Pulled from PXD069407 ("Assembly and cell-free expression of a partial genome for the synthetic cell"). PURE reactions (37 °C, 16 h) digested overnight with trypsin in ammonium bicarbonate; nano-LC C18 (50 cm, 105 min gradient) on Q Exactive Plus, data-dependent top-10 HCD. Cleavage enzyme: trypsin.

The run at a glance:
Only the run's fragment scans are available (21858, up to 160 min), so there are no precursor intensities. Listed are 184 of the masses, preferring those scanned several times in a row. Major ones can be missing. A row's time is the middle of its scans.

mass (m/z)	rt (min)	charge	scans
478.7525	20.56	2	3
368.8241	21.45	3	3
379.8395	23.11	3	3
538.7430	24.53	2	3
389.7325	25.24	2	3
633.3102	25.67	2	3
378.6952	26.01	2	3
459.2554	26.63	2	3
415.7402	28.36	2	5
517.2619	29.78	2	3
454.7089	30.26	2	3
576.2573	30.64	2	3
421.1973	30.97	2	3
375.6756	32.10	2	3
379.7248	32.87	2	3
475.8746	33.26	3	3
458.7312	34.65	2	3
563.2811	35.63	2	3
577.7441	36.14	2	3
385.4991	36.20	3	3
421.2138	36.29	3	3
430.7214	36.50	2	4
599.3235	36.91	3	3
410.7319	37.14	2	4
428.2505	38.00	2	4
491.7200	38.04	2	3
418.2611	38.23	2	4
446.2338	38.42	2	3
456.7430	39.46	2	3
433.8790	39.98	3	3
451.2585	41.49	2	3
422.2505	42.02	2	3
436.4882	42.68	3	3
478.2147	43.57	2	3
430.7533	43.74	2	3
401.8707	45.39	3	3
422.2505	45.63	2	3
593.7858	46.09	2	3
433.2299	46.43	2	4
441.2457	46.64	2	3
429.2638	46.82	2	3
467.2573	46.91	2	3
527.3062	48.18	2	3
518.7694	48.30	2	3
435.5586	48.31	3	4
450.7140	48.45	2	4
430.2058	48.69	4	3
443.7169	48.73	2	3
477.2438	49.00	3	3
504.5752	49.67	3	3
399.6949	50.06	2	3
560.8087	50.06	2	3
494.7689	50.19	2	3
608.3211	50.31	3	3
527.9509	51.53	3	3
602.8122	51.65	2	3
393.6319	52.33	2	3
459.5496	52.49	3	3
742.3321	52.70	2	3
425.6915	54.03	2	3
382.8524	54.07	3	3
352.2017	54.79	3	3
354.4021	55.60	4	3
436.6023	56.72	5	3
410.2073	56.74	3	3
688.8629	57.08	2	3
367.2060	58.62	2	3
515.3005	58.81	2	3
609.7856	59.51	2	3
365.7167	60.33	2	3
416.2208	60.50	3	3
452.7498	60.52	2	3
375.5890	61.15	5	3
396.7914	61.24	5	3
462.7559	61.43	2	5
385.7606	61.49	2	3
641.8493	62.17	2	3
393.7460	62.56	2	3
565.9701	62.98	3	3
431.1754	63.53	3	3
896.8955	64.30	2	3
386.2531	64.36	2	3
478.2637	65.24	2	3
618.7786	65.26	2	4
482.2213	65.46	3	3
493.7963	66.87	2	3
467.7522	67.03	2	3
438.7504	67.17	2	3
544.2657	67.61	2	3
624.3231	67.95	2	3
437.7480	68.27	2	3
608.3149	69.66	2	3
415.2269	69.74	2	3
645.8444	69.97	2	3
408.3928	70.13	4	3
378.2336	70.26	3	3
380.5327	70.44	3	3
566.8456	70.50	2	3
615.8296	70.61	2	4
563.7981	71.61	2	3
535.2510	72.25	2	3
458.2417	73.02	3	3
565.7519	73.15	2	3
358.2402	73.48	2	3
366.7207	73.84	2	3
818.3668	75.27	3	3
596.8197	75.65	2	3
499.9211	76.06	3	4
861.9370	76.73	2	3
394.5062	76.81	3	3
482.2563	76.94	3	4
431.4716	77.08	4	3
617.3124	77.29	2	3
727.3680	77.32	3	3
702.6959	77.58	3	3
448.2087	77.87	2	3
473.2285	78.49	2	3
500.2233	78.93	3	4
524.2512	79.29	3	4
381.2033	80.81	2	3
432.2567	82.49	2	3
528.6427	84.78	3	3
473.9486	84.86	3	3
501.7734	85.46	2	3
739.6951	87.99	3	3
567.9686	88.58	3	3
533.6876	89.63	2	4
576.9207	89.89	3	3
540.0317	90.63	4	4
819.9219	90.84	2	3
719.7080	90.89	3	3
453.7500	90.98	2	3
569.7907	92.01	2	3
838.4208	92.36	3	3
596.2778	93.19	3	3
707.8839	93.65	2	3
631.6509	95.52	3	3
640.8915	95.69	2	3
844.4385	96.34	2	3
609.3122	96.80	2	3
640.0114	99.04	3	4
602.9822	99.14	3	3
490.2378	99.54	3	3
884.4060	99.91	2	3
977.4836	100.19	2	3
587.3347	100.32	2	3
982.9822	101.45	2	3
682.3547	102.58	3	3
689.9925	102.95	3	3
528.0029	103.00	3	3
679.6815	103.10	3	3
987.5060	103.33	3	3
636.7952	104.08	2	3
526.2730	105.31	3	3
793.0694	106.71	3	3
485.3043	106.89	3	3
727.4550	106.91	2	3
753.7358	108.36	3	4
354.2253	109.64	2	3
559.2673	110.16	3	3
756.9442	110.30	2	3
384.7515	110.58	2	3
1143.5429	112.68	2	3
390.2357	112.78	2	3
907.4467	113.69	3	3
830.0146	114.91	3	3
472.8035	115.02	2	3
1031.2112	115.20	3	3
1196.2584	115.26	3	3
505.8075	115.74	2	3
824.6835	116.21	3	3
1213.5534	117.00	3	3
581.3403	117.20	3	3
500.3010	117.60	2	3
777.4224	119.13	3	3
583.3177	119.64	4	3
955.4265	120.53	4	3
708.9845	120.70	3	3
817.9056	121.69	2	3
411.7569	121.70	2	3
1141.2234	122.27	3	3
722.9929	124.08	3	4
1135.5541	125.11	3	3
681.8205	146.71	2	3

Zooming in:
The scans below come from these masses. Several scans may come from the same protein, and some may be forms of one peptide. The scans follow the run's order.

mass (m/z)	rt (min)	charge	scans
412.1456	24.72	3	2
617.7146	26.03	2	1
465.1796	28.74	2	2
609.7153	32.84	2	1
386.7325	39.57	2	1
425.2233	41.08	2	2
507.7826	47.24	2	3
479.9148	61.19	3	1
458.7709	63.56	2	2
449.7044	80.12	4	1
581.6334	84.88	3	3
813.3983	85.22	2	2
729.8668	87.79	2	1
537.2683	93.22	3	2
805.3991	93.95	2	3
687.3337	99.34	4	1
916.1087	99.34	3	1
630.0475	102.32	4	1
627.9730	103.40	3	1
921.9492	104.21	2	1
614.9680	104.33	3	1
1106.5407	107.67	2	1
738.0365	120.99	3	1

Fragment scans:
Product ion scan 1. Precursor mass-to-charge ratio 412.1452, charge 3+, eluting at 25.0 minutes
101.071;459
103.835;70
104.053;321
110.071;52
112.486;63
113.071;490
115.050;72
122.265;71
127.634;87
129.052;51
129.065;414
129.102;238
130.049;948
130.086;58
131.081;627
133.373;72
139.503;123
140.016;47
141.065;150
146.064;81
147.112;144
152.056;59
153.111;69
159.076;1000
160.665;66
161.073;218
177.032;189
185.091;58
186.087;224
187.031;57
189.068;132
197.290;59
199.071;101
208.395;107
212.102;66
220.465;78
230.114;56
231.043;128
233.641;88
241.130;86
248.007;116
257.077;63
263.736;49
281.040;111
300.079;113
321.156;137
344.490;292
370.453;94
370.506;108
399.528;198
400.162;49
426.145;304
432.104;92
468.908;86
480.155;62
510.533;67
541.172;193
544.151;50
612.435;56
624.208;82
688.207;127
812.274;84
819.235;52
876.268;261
Candidates, best first: unassigned

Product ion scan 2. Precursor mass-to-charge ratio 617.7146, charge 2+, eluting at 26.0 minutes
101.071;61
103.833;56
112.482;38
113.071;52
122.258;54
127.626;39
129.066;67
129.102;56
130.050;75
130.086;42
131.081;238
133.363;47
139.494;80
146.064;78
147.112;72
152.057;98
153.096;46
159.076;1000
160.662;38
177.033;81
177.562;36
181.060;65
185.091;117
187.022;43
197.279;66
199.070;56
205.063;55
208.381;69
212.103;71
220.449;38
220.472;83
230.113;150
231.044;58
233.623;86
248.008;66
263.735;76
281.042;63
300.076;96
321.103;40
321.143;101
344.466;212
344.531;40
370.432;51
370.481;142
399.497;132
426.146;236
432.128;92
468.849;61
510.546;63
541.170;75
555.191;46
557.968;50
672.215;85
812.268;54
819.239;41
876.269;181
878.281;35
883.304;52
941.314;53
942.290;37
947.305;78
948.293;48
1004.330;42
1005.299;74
Candidates, best first: {"TGAGMM[+15.9949]DC[+305.0682]K": "60%", "TGAGM[+15.9949]MDC[+305.0682]K": "30%"}
What each peak is (top candidate):
  147.112 y1
  555.191 y2
  948.293 y5
  1005.299 y6
  159.076 b2
  230.113 b3
  129.102 y1-18
  130.086 y1-17
  941.314 y6-64
  212.103 b3-18
  131.081 a2

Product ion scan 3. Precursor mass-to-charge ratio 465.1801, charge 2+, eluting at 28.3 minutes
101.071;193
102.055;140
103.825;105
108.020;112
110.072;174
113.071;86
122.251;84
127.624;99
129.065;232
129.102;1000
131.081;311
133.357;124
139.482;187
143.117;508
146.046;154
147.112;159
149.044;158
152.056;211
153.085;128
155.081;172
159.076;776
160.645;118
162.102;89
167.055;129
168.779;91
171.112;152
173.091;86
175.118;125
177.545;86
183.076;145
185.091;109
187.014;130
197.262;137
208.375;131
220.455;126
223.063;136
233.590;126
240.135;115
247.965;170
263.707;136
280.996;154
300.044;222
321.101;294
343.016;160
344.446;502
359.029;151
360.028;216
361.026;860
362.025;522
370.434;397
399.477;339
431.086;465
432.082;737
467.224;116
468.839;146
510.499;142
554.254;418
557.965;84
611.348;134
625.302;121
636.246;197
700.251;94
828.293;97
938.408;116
Candidates, best first: {"TGAGMM[+15.9949]DCK": "50%", "TGAGM[+15.9949]MDCK": "35%"}
What each peak is (top candidate):
  147.112 y1
  700.251 y6
  828.293 y8
  159.076 b2
  129.102 y1-18
  636.246 y6-64
  131.081 a2

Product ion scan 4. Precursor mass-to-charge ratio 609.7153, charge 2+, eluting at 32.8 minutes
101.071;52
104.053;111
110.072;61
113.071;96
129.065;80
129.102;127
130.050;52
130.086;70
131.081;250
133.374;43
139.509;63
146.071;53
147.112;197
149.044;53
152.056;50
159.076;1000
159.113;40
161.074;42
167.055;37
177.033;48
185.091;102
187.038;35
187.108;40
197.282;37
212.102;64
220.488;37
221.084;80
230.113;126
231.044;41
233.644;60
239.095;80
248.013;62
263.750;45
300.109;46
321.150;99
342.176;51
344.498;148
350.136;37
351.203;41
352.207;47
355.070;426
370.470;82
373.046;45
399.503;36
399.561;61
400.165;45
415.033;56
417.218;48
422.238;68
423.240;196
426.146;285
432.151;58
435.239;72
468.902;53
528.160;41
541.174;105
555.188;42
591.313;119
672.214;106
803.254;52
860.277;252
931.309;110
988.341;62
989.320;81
Candidates, best first: {"TGAGMMDC[+305.0682]K": "90%"}
What each peak is:
  147.112 y1
  555.188 y2
  989.320 y6
  159.076 b2
  230.113 b3
  129.102 y1-18
  130.086 y1-17
  212.102 b3-18
  400.165 b5-18
  131.081 a2
  104.053 immonium M

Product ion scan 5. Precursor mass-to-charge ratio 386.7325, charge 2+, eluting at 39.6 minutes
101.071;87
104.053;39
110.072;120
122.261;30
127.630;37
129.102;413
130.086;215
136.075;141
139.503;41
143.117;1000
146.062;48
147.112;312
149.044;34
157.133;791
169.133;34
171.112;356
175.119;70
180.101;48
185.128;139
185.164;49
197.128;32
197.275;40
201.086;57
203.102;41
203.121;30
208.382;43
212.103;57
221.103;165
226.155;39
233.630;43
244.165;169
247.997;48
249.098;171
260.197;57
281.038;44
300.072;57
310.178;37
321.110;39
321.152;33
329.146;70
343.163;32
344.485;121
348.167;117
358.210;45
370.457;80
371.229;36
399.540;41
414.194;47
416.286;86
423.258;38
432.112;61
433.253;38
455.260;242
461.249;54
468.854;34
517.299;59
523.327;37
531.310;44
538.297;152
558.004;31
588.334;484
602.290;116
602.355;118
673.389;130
Candidates, best first: {"VAADGVIK": "99%"}
What each peak is:
  147.112 y1
  260.197 y2
  416.286 y4
  531.310 y5
  602.355 y6
  673.389 y7
  171.112 b2
  414.194 b5
  129.102 y1-18
  130.086 y1-17
  143.117 a2
  343.163 int ADGV

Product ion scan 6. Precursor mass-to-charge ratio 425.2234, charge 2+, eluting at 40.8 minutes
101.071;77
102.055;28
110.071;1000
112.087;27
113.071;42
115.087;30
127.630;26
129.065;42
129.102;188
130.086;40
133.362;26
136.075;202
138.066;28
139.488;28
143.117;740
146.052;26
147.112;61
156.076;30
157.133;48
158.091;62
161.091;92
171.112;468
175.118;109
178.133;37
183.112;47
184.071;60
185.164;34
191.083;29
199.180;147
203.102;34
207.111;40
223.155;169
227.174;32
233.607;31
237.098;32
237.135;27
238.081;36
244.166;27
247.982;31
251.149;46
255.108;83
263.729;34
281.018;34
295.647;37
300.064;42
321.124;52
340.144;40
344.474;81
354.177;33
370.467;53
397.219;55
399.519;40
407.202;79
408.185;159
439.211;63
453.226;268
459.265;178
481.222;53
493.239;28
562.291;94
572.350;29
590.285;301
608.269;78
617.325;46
Candidates, best first: {"HIAMHVAA": "85%"}
What each peak is:
  161.091 y2
  397.219 y4
  251.149 b2
  453.226 b4
  590.285 b5
  295.647 b5^2
  223.155 a2
  562.291 a5
  340.144 int AMH
  439.211 int AMHV
  110.071 immonium H

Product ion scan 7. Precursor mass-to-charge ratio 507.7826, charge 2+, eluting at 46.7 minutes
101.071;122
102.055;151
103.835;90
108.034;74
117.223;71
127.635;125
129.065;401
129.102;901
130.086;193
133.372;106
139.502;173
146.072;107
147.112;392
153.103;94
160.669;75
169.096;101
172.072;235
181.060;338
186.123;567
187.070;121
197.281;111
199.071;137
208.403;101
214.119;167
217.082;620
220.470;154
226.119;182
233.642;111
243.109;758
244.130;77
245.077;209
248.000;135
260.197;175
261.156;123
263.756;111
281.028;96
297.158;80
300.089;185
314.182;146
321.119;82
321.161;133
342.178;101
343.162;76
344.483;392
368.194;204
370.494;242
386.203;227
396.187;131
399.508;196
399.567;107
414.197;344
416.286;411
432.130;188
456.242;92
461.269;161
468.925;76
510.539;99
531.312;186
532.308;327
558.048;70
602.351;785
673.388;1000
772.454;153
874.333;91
Against scan 5, the neutral mass is about 242.10 Da heavier. The peaks in common include that scan's y1, y2, y4, y5, y6 and y7.
Candidates, best first: {"AGNVAADGVIK": "99%"}
What each peak is:
  147.112 y1
  260.197 y2
  416.286 y4
  531.312 y5
  602.351 y6
  673.388 y7
  772.454 y8
  129.065 b2
  243.109 b3
  342.178 b4
  129.102 y1-18
  130.086 y1-17
  396.187 b5-17
  101.071 a2
  314.182 a4
  343.162 int ADGV

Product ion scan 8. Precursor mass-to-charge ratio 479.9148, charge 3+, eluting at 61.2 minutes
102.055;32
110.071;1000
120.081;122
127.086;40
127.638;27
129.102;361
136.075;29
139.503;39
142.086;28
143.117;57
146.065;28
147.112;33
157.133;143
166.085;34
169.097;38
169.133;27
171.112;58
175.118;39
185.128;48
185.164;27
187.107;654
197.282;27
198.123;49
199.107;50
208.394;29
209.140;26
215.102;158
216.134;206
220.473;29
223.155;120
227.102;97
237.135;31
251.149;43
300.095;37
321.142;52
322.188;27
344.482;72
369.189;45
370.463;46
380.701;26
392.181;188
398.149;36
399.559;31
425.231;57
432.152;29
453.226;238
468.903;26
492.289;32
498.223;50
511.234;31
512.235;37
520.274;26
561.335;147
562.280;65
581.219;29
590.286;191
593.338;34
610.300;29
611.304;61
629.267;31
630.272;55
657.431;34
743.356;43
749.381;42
Compared with scan 6, the neutral mass is about 588.29 Da heavier. The peaks in common include scan 6's b2, b4 and b5. Shifted by that mass: that scan's y2 to 749.381 (y7 here).
Candidates, best first: {"HIAMHVAASKPEF": "99%"}
What each peak is:
  166.085 y1
  392.181 y3
  520.274 y4
  749.381 y7
  251.149 b2
  322.188 b3
  453.226 b4
  590.286 b5
  380.701 b7^2
  223.155 a2
  425.231 a4
  102.055 immonium E
  110.071 immonium H
  120.081 immonium F

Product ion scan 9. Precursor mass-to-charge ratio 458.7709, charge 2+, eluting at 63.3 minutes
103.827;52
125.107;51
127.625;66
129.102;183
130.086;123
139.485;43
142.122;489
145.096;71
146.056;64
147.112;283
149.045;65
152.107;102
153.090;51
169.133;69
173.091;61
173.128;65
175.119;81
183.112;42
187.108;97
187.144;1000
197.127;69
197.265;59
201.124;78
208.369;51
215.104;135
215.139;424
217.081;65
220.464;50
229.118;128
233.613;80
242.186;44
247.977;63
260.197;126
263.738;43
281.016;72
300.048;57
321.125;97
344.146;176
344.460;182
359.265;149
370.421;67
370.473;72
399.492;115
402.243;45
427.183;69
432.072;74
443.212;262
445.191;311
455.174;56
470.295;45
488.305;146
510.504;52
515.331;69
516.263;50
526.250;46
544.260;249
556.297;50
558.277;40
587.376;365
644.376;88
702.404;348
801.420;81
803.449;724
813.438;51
Candidates, best first: {"ITDVEVLK": "99%"}
What each peak is:
  147.112 y1
  260.197 y2
  359.265 y3
  488.305 y4
  587.376 y5
  702.404 y6
  803.449 y7
  215.139 b2
  558.277 b5
  129.102 y1-18
  130.086 y1-17
  242.186 y2-18
  470.295 y4-18
  197.127 b2-18
  187.144 a2
  187.108 int DV-28
  201.124 int VE-28
  215.104 int DV
  217.081 int TD
  229.118 int VE
  344.146 int DVE
  443.212 int DVEV
  445.191 int TDVE

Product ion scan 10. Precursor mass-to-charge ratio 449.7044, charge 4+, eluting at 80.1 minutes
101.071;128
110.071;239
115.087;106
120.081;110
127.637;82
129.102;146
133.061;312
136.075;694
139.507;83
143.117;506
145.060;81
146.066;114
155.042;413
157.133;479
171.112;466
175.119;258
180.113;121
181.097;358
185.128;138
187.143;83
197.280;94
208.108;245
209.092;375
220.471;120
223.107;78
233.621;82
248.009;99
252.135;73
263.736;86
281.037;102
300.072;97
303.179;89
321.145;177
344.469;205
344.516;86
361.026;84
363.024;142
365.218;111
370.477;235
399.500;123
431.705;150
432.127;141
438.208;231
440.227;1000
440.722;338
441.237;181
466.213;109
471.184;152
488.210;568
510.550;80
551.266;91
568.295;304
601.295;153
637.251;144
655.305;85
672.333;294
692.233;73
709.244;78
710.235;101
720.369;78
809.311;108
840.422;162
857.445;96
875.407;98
Candidates, best first: {"VAALEGDVLGSYQHGAR plus an iron(III) ion in place of three protons (+52.911 Da), site not determined": "40%"}
What each peak is:
  175.119 y1
  303.179 y3
  568.295 y5
  875.407 y8
  438.208 y8^2
  171.112 b2
  709.244 b7
  551.266 y5-17
  143.117 a2
  101.071 immonium Q
  110.071 immonium H
  136.075 immonium Y

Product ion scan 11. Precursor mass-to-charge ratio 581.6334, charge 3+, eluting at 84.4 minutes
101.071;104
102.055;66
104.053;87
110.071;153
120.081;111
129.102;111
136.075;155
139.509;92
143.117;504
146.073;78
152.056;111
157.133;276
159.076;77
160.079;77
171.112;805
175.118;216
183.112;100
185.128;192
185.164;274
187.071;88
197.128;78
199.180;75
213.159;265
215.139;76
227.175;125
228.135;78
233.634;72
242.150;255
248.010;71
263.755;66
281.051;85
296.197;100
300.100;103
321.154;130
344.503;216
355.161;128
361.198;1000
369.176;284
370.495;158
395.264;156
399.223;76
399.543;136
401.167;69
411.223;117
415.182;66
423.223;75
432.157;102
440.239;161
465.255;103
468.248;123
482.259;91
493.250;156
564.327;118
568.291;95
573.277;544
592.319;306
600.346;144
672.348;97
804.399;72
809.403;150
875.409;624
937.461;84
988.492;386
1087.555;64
Candidates, best first: {"VAALEGDVLGSYQHGAR": "99%"}
What each peak is:
  175.118 y1
  440.239 y4
  568.291 y5
  875.409 y8
  988.492 y9
  1087.555 y10
  171.112 b2
  242.150 b3
  143.117 a2
  401.167 int EGDV
  415.182 int LEGD
  101.071 immonium Q
  102.055 immonium E
  110.071 immonium H
  136.075 immonium Y

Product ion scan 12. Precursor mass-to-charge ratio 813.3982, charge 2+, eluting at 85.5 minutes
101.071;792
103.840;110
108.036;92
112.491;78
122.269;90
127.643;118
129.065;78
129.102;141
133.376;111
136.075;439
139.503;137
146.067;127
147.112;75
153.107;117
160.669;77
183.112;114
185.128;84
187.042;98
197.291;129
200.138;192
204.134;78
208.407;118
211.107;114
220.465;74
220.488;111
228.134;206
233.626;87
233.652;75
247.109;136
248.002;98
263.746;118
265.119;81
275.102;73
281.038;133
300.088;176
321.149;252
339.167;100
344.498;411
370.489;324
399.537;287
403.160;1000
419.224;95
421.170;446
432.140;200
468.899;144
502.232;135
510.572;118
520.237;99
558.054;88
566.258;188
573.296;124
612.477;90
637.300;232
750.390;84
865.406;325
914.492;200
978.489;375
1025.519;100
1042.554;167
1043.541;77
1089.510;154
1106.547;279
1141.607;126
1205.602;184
Candidates, best first: {"EYQVQLDIAM[+15.9949]QSGK": "99%"}
What each peak is:
  147.112 y1
  204.134 y2
  419.224 y4
  566.258 y5
  637.300 y6
  865.406 y8
  978.489 y9
  1106.547 y10
  1205.602 y11
  421.170 b3
  520.237 b4
  129.102 y1-18
  573.296 y6-64
  914.492 y9-64
  1042.554 y10-64
  1089.510 y10-17
  275.102 b2-18
  403.160 b3-18
  502.232 b4-18
  265.119 a2
  101.071 immonium Q
  136.075 immonium Y

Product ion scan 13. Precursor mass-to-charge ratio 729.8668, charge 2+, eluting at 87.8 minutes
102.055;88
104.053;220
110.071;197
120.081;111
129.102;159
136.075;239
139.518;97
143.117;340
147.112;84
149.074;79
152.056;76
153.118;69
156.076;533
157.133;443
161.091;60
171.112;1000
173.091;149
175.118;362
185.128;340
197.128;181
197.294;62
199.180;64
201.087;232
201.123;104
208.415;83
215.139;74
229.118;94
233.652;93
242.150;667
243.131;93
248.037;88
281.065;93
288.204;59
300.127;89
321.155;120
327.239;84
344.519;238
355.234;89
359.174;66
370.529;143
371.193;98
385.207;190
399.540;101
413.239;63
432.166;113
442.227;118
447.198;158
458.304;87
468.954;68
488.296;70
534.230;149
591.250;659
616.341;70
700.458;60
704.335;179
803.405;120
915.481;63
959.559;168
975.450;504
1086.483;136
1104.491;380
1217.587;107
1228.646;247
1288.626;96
Against scan 11, the neutral mass is about 284.16 Da lighter. Recurring here: that scan's b2 and b3. Moved by the same mass: that scan's y4 to 156.076 (y1 here), y8 to 591.250 (y5 here), y9 to 704.335 (y6 here), y10 to 803.405 (y7 here).
Candidates, best first: {"VAALEGDVLGSYQH": "99%"}
What each peak is:
  156.076 y1
  447.198 y3
  534.230 y4
  591.250 y5
  704.335 y6
  803.405 y7
  975.450 y9
  1104.491 y10
  1217.587 y11
  1288.626 y12
  171.112 b2
  242.150 b3
  355.234 b4
  1086.483 y10-18
  143.117 a2
  327.239 a4
  157.133 int AL-28
  185.128 int AL
  371.193 int ALEG
  385.207 int AALE
  102.055 immonium E
  110.071 immonium H
  136.075 immonium Y

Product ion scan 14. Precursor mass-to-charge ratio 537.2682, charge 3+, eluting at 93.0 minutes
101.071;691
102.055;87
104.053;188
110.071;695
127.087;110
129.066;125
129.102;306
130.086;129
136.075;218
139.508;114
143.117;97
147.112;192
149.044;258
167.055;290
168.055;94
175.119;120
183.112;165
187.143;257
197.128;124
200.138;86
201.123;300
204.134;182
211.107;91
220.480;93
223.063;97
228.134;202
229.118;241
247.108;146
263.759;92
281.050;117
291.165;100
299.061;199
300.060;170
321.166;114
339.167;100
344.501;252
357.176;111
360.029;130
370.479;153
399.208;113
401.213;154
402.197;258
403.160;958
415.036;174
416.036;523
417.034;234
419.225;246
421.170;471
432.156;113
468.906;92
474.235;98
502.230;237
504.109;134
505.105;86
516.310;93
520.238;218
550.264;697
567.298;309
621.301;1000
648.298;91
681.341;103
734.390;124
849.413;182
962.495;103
Compared with scan 12, this peptide measures about 16.00 Da lighter. Shared peaks include scan 12's b3, b4, y1, y2 and y4. Shifted by that mass: that scan's y5 to 550.264, y6 to 621.301, y8 to 849.413, y9 to 962.495.
Candidates, best first: {"EYQVQLDIAMQSGK": "99%"}
What each peak is:
  147.112 y1
  204.134 y2
  291.165 y3
  419.225 y4
  550.264 y5
  621.301 y6
  734.390 y7
  849.413 y8
  962.495 y9
  421.170 b3
  520.238 b4
  648.298 b5
  129.102 y1-18
  130.086 y1-17
  401.213 y4-18
  402.197 y4-17
  403.160 b3-18
  502.230 b4-18
  102.055 a1
  200.138 int QV-28
  201.123 int LD-28
  228.134 int QV
  229.118 int LD
  357.176 int QLD
  101.071 immonium Q
  104.053 immonium M
  136.075 immonium Y

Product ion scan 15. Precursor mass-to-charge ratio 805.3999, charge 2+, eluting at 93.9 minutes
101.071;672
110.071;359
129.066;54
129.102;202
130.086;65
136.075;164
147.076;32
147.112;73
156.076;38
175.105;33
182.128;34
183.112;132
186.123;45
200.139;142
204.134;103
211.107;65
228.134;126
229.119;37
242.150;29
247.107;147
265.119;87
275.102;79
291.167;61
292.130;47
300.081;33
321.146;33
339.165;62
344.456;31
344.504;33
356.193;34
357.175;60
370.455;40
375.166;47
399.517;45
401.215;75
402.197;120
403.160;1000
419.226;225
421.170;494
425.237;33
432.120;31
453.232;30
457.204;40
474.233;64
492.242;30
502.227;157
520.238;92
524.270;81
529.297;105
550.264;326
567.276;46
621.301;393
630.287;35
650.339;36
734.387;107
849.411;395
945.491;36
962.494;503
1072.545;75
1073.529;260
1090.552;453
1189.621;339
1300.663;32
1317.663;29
The same neutral mass as scan 14, at another charge. The peaks in common include scan 14's y2, y3, y4, y5, y6, y7, y8 and y9.
Candidates, best first: {"EYQVQLDIAMQSGK": "99%"}
What each peak is:
  147.112 y1
  204.134 y2
  291.167 y3
  419.226 y4
  550.264 y5
  621.301 y6
  734.387 y7
  849.411 y8
  962.494 y9
  1090.552 y10
  1189.621 y11
  421.170 b3
  520.238 b4
  129.102 y1-18
  130.086 y1-17
  186.123 y2-18
  401.215 y4-18
  402.197 y4-17
  1072.545 y10-18
  1073.529 y10-17
  1300.663 y12-17
  650.339 y12-18^2
  275.102 b2-18
  403.160 b3-18
  502.227 b4-18
  630.287 b5-18
  265.119 a2
  492.242 a4
  200.139 int QV-28
  228.134 int QV
  229.119 int LD
  242.150 int QL
  292.130 int YQ
  356.193 int QVQ
  357.175 int QLD
  101.071 immonium Q
  136.075 immonium Y

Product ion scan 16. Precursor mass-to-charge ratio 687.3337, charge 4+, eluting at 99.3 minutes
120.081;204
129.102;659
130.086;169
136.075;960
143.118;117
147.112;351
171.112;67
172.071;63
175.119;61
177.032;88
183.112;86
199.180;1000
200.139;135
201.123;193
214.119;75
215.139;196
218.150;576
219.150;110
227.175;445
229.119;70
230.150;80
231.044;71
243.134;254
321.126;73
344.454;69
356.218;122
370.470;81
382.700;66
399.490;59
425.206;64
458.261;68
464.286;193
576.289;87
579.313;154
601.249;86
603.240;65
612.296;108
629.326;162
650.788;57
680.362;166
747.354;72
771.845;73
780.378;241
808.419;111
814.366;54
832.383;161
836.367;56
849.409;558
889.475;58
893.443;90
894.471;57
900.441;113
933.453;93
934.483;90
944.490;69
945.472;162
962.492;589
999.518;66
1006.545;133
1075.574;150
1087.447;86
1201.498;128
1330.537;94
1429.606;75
Candidates, best first: {"TKIDGNYGIILEVNC[+305.0682]QTDFVAK": "90%"}
What each peak is:
  147.112 y1
  218.150 y2
  464.286 y4
  579.313 y5
  680.362 y6
  808.419 y7
  1330.537 y9
  1429.606 y10
  836.367 y12^2
  230.150 b2
  458.261 b4
  629.326 b6
  849.409 b8
  425.206 b8^2
  962.492 b9
  1075.574 b10
  129.102 y1-18
  130.086 y1-17
  200.139 y2-18
  201.123 y2-17
  612.296 b6-17
  832.383 b8-17
  944.490 b9-18
  945.472 b9-17
  143.118 int GI-28
  171.112 int GI
  172.071 int GN
  199.180 int II-28
  214.119 int VN
  215.139 int LE-28
  227.175 int II
  229.119 int ID
  243.134 int LE
  356.218 int ILE
  120.081 immonium F
  136.075 immonium Y

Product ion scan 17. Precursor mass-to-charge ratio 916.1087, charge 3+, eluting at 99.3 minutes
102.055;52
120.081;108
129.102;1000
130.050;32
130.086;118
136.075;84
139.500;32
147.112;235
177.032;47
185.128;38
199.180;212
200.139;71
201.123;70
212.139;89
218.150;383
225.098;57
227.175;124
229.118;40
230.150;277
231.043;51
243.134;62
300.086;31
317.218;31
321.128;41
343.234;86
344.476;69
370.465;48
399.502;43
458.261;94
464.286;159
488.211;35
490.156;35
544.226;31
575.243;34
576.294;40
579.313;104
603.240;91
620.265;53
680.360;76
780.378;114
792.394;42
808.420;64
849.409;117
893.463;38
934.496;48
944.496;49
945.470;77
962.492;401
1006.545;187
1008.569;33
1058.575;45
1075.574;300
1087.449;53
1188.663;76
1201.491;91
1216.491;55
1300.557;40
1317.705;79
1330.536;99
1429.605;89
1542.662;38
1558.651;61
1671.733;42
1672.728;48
Same neutral mass as scan 16, in a different charge state and at about the same time. The peaks in common include scan 16's y1, y2, y4, y5, y6, y7, y9 and y10.
Candidates, best first: {"TKIDGNYGIILEVNC[+305.0682]QTDFVAK": "90%"}
What each peak is:
  147.112 y1
  218.150 y2
  317.218 y3
  464.286 y4
  579.313 y5
  680.360 y6
  808.420 y7
  1216.491 y8
  1330.536 y9
  1429.605 y10
  1558.651 y11
  1671.733 y12
  230.150 b2
  343.234 b3
  458.261 b4
  792.394 b7
  849.409 b8
  962.492 b9
  1075.574 b10
  1188.663 b11
  1317.705 b12
  129.102 y1-18
  130.086 y1-17
  200.139 y2-18
  201.123 y2-17
  212.139 b2-18
  945.470 b9-17
  934.496 a9
  199.180 int II-28
  227.175 int II
  229.118 int ID
  243.134 int LE
  102.055 immonium E
  120.081 immonium F
  136.075 immonium Y
  1672.728 y12+i

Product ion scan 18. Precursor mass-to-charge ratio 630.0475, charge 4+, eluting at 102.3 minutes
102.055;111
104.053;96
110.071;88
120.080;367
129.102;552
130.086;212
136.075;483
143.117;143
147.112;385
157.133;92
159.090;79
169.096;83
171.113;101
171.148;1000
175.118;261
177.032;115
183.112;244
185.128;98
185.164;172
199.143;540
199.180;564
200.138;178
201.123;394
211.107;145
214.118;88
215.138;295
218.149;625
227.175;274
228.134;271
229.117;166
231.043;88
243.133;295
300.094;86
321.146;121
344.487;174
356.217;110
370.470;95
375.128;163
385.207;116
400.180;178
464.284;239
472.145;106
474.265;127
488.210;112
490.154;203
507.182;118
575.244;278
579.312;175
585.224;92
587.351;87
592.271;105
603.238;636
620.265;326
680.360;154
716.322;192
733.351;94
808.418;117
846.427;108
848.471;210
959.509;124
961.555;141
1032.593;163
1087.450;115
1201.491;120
Relative to scan 17, the neutral mass is about 229.14 Da lighter. Recurring here: scan 17's y1, y2, y4, y5, y6 and y7. Moved by the same mass: that scan's b4 to 229.117 (b2 here), b8 to 620.265 (b6 here), b9 to 733.351 (b7 here), b10 to 846.427 (b8 here), b11 to 959.509 (b9 here).
Candidates, best first: {"IDGNYGIILEVNC[+305.0682]QTDFVAK": "85%"}
What each peak is:
  147.112 y1
  218.149 y2
  464.284 y4
  579.312 y5
  680.360 y6
  808.418 y7
  229.117 b2
  400.180 b4
  620.265 b6
  733.351 b7
  846.427 b8
  959.509 b9
  129.102 y1-18
  130.086 y1-17
  200.138 y2-18
  211.107 b2-18
  603.238 b6-17
  716.322 b7-17
  201.123 a2
  592.271 a6
  356.217 int ILE
  102.055 immonium E
  120.080 immonium F
  136.075 immonium Y

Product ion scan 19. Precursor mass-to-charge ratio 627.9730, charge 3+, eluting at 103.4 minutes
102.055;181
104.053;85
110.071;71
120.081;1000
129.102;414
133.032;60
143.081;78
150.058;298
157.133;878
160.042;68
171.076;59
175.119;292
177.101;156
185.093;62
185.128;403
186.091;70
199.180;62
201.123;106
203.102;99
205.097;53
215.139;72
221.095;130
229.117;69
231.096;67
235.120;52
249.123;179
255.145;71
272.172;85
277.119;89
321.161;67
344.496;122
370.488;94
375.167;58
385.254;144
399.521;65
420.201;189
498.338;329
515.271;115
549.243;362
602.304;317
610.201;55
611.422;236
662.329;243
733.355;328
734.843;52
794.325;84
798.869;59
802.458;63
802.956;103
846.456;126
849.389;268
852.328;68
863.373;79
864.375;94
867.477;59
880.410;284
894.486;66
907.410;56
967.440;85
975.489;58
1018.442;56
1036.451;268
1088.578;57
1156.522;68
Candidates, best first: {"ALTEANGDIELAIENMR plus a sodium ion in place of a proton (+21.982 Da), site not determined": "90%"}
What each peak is:
  175.119 y1
  420.201 y3
  549.243 y4
  662.329 y5
  975.489 y8
  1088.578 y9
  602.304 y10^2
  798.869 y14^2
  849.389 y15^2
  185.128 b2
  794.325 b8
  907.410 b9
  1036.451 b10
  1018.442 b10-18
  157.133 a2
  201.123 int DI-28
  215.139 int LT
  229.117 int DI
  102.055 immonium E
  104.053 immonium M

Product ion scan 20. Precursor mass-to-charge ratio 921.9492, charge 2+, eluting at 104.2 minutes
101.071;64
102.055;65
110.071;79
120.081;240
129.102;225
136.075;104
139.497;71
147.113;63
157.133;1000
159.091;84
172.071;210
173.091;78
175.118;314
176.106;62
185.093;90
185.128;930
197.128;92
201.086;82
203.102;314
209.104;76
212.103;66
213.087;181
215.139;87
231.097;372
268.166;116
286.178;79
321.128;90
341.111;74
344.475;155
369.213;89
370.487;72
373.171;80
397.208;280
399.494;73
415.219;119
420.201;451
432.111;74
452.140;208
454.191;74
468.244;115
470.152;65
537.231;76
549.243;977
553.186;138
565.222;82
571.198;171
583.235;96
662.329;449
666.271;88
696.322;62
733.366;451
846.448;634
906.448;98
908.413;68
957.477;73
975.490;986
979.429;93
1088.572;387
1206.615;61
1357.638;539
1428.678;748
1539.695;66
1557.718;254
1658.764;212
Compared with scan 19, this peptide measures about 39.01 Da lighter. The peaks in common include that scan's b2, y1, y3, y4, y5, y8 and y9.
Candidates, best first: {"ALTEAN[-17.0265]GDIELAIENMR": "70%"}
What each peak is:
  175.118 y1
  420.201 y3
  549.243 y4
  662.329 y5
  733.366 y6
  846.448 y7
  975.490 y8
  1088.572 y9
  1357.638 y12
  1428.678 y13
  1557.718 y14
  1658.764 y15
  185.128 b2
  286.178 b3
  415.219 b4
  957.477 y8-18
  1539.695 y14-18
  268.166 b3-18
  397.208 b4-18
  468.244 b5-18
  979.429 b10-18
  157.133 a2
  173.091 int EA-28
  197.128 int LT-18
  201.086 int EA
  203.102 int TE-28
  213.087 int TE-18
  215.139 int LT
  231.097 int TE
  341.111 int AN[-17.0265]GD
  102.055 immonium E

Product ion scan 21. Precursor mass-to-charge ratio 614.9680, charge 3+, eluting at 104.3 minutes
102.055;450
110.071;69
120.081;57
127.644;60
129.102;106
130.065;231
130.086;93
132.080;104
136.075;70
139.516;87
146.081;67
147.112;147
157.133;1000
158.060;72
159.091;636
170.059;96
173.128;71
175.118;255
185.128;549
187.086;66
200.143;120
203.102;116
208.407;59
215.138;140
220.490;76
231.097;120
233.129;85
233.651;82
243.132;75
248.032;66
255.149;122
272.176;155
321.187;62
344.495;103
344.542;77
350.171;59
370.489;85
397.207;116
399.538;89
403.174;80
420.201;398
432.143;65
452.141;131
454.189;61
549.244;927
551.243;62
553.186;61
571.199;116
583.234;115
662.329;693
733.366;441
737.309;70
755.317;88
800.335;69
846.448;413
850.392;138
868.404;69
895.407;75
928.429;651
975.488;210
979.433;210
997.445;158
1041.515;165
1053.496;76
Against scan 19, this peptide measures about 39.01 Da lighter. The peaks in common include scan 19's b2, y1, y3, y4, y5 and y8. Moved by the same mass: that scan's b8 to 755.317, b9 to 868.404, b10 to 997.445.
Candidates, best first: {"ALTEAN[-17.0265]GDIELAIENMR": "70%"}
What each peak is:
  175.118 y1
  420.201 y3
  549.244 y4
  662.329 y5
  733.366 y6
  846.448 y7
  975.488 y8
  185.128 b2
  755.317 b8
  868.404 b9
  997.445 b10
  403.174 y3-17
  397.207 b4-18
  737.309 b8-18
  850.392 b9-18
  979.433 b10-18
  157.133 a2
  203.102 int TE-28
  215.138 int LT
  231.097 int TE
  243.132 int IE
  102.055 immonium E

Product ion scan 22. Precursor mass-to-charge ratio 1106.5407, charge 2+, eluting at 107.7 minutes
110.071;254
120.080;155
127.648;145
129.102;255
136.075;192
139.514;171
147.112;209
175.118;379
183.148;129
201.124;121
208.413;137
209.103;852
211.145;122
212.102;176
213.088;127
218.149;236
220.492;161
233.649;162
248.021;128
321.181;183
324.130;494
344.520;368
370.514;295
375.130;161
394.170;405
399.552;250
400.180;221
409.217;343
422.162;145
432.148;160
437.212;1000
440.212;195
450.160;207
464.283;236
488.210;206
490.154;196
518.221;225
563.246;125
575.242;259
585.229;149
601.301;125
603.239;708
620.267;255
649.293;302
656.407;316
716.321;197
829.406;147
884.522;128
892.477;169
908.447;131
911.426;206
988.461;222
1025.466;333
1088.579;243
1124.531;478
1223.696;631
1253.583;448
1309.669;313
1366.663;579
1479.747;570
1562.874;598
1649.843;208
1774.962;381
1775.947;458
Against scan 18, this peptide measures about 305.09 Da lighter. Recurring here: scan 18's b4, b6, y1, y2 and y4.
Candidates, best first: {"IDGNYGIILEVNCQTDFVAK": "90%"}
What each peak is:
  147.112 y1
  218.149 y2
  464.283 y4
  911.426 y8
  1025.466 y9
  1124.531 y10
  1253.583 y11
  1366.663 y12
  1479.747 y13
  1649.843 y15
  400.180 b4
  563.246 b5
  620.267 b6
  1088.579 b10
  129.102 y1-18
  603.239 b6-17
  716.321 b7-17
  829.406 b8-17
  201.124 a2
  450.160 int DGNY
  120.080 immonium F
  136.075 immonium Y

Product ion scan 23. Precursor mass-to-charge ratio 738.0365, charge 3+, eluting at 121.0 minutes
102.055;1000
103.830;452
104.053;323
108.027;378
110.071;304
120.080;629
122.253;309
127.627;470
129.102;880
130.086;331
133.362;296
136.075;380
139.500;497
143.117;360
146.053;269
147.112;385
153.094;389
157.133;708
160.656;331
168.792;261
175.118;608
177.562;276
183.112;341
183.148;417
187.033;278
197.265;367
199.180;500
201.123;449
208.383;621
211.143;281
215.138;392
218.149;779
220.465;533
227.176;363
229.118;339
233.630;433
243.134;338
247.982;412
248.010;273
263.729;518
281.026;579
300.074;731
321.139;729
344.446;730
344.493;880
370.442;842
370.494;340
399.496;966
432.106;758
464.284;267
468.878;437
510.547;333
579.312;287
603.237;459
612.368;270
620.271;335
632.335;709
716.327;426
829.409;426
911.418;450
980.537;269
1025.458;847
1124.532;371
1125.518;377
The same neutral mass as scan 22, at another charge, but 13 min later. The peaks in common include scan 22's b6, y1, y2, y4, y8, y9 and y10.
Candidates, best first: {"IDGNYGIILEVNCQTDFVAK": "90%"}
What each peak is:
  147.112 y1
  218.149 y2
  464.284 y4
  579.312 y5
  911.418 y8
  1025.458 y9
  1124.532 y10
  229.118 b2
  620.271 b6
  129.102 y1-18
  130.086 y1-17
  603.237 b6-17
  716.327 b7-17
  829.409 b8-17
  201.123 a2
  102.055 immonium E
  120.080 immonium F
  136.075 immonium Y

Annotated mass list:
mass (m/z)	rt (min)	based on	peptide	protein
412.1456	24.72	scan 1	not assigned	-
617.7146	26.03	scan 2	TGAGMM[+15.9949]DC[+305.0682]K (site uncertain)	tsf
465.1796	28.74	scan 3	TGAGMM[+15.9949]DCK (site uncertain)	tsf
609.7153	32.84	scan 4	TGAGMMDC[+305.0682]K	tsf
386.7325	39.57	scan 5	VAADGVIK	tsf
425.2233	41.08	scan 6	HIAMHVAA	tsf
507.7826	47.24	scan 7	AGNVAADGVIK	tsf
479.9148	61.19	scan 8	HIAMHVAASKPEF	tsf
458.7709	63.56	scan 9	ITDVEVLK	tsf
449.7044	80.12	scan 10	VAALEGDVLGSYQHGAR and an iron(III) ion in place of three protons (+52.911 Da), position not fixed by the fragments (only a guess)	tsf, if the peptide is right
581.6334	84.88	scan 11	VAALEGDVLGSYQHGAR	tsf
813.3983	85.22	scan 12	EYQVQLDIAM[+15.9949]QSGK	tsf
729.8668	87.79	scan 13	VAALEGDVLGSYQH	tsf
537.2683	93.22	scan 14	EYQVQLDIAMQSGK	tsf
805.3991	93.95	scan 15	EYQVQLDIAMQSGK	tsf
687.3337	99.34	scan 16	TKIDGNYGIILEVNC[+305.0682]QTDFVAK	tsf
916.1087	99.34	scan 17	TKIDGNYGIILEVNC[+305.0682]QTDFVAK	tsf
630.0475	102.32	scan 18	IDGNYGIILEVNC[+305.0682]QTDFVAK	tsf
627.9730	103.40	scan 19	ALTEANGDIELAIENMR with a sodium ion in place of a proton (+21.982 Da) (unlocalised)	tsf
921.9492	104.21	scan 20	ALTEAN[-17.0265]GDIELAIENMR (uncertain)	tsf, if the peptide is right
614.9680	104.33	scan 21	ALTEAN[-17.0265]GDIELAIENMR (uncertain)	tsf, if the peptide is right
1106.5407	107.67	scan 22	IDGNYGIILEVNCQTDFVAK	tsf
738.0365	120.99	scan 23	IDGNYGIILEVNCQTDFVAK	tsf

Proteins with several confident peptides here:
- Scans 2, 3, 4, 5, 6, 7, 8, 9, 11, 12, 13, 14, 15, 16, 17, 18, 19, 22 and 23: 12 peptides of Elongation factor Ts (tsf, P0A6P3, Escherichia coli). These scans cover residues 16-24, 26-42, 53-85, 105-112, 135-151, 168-180 and 194-207 of its 283 residues. Scans 10, 20 and 21 may belong here too.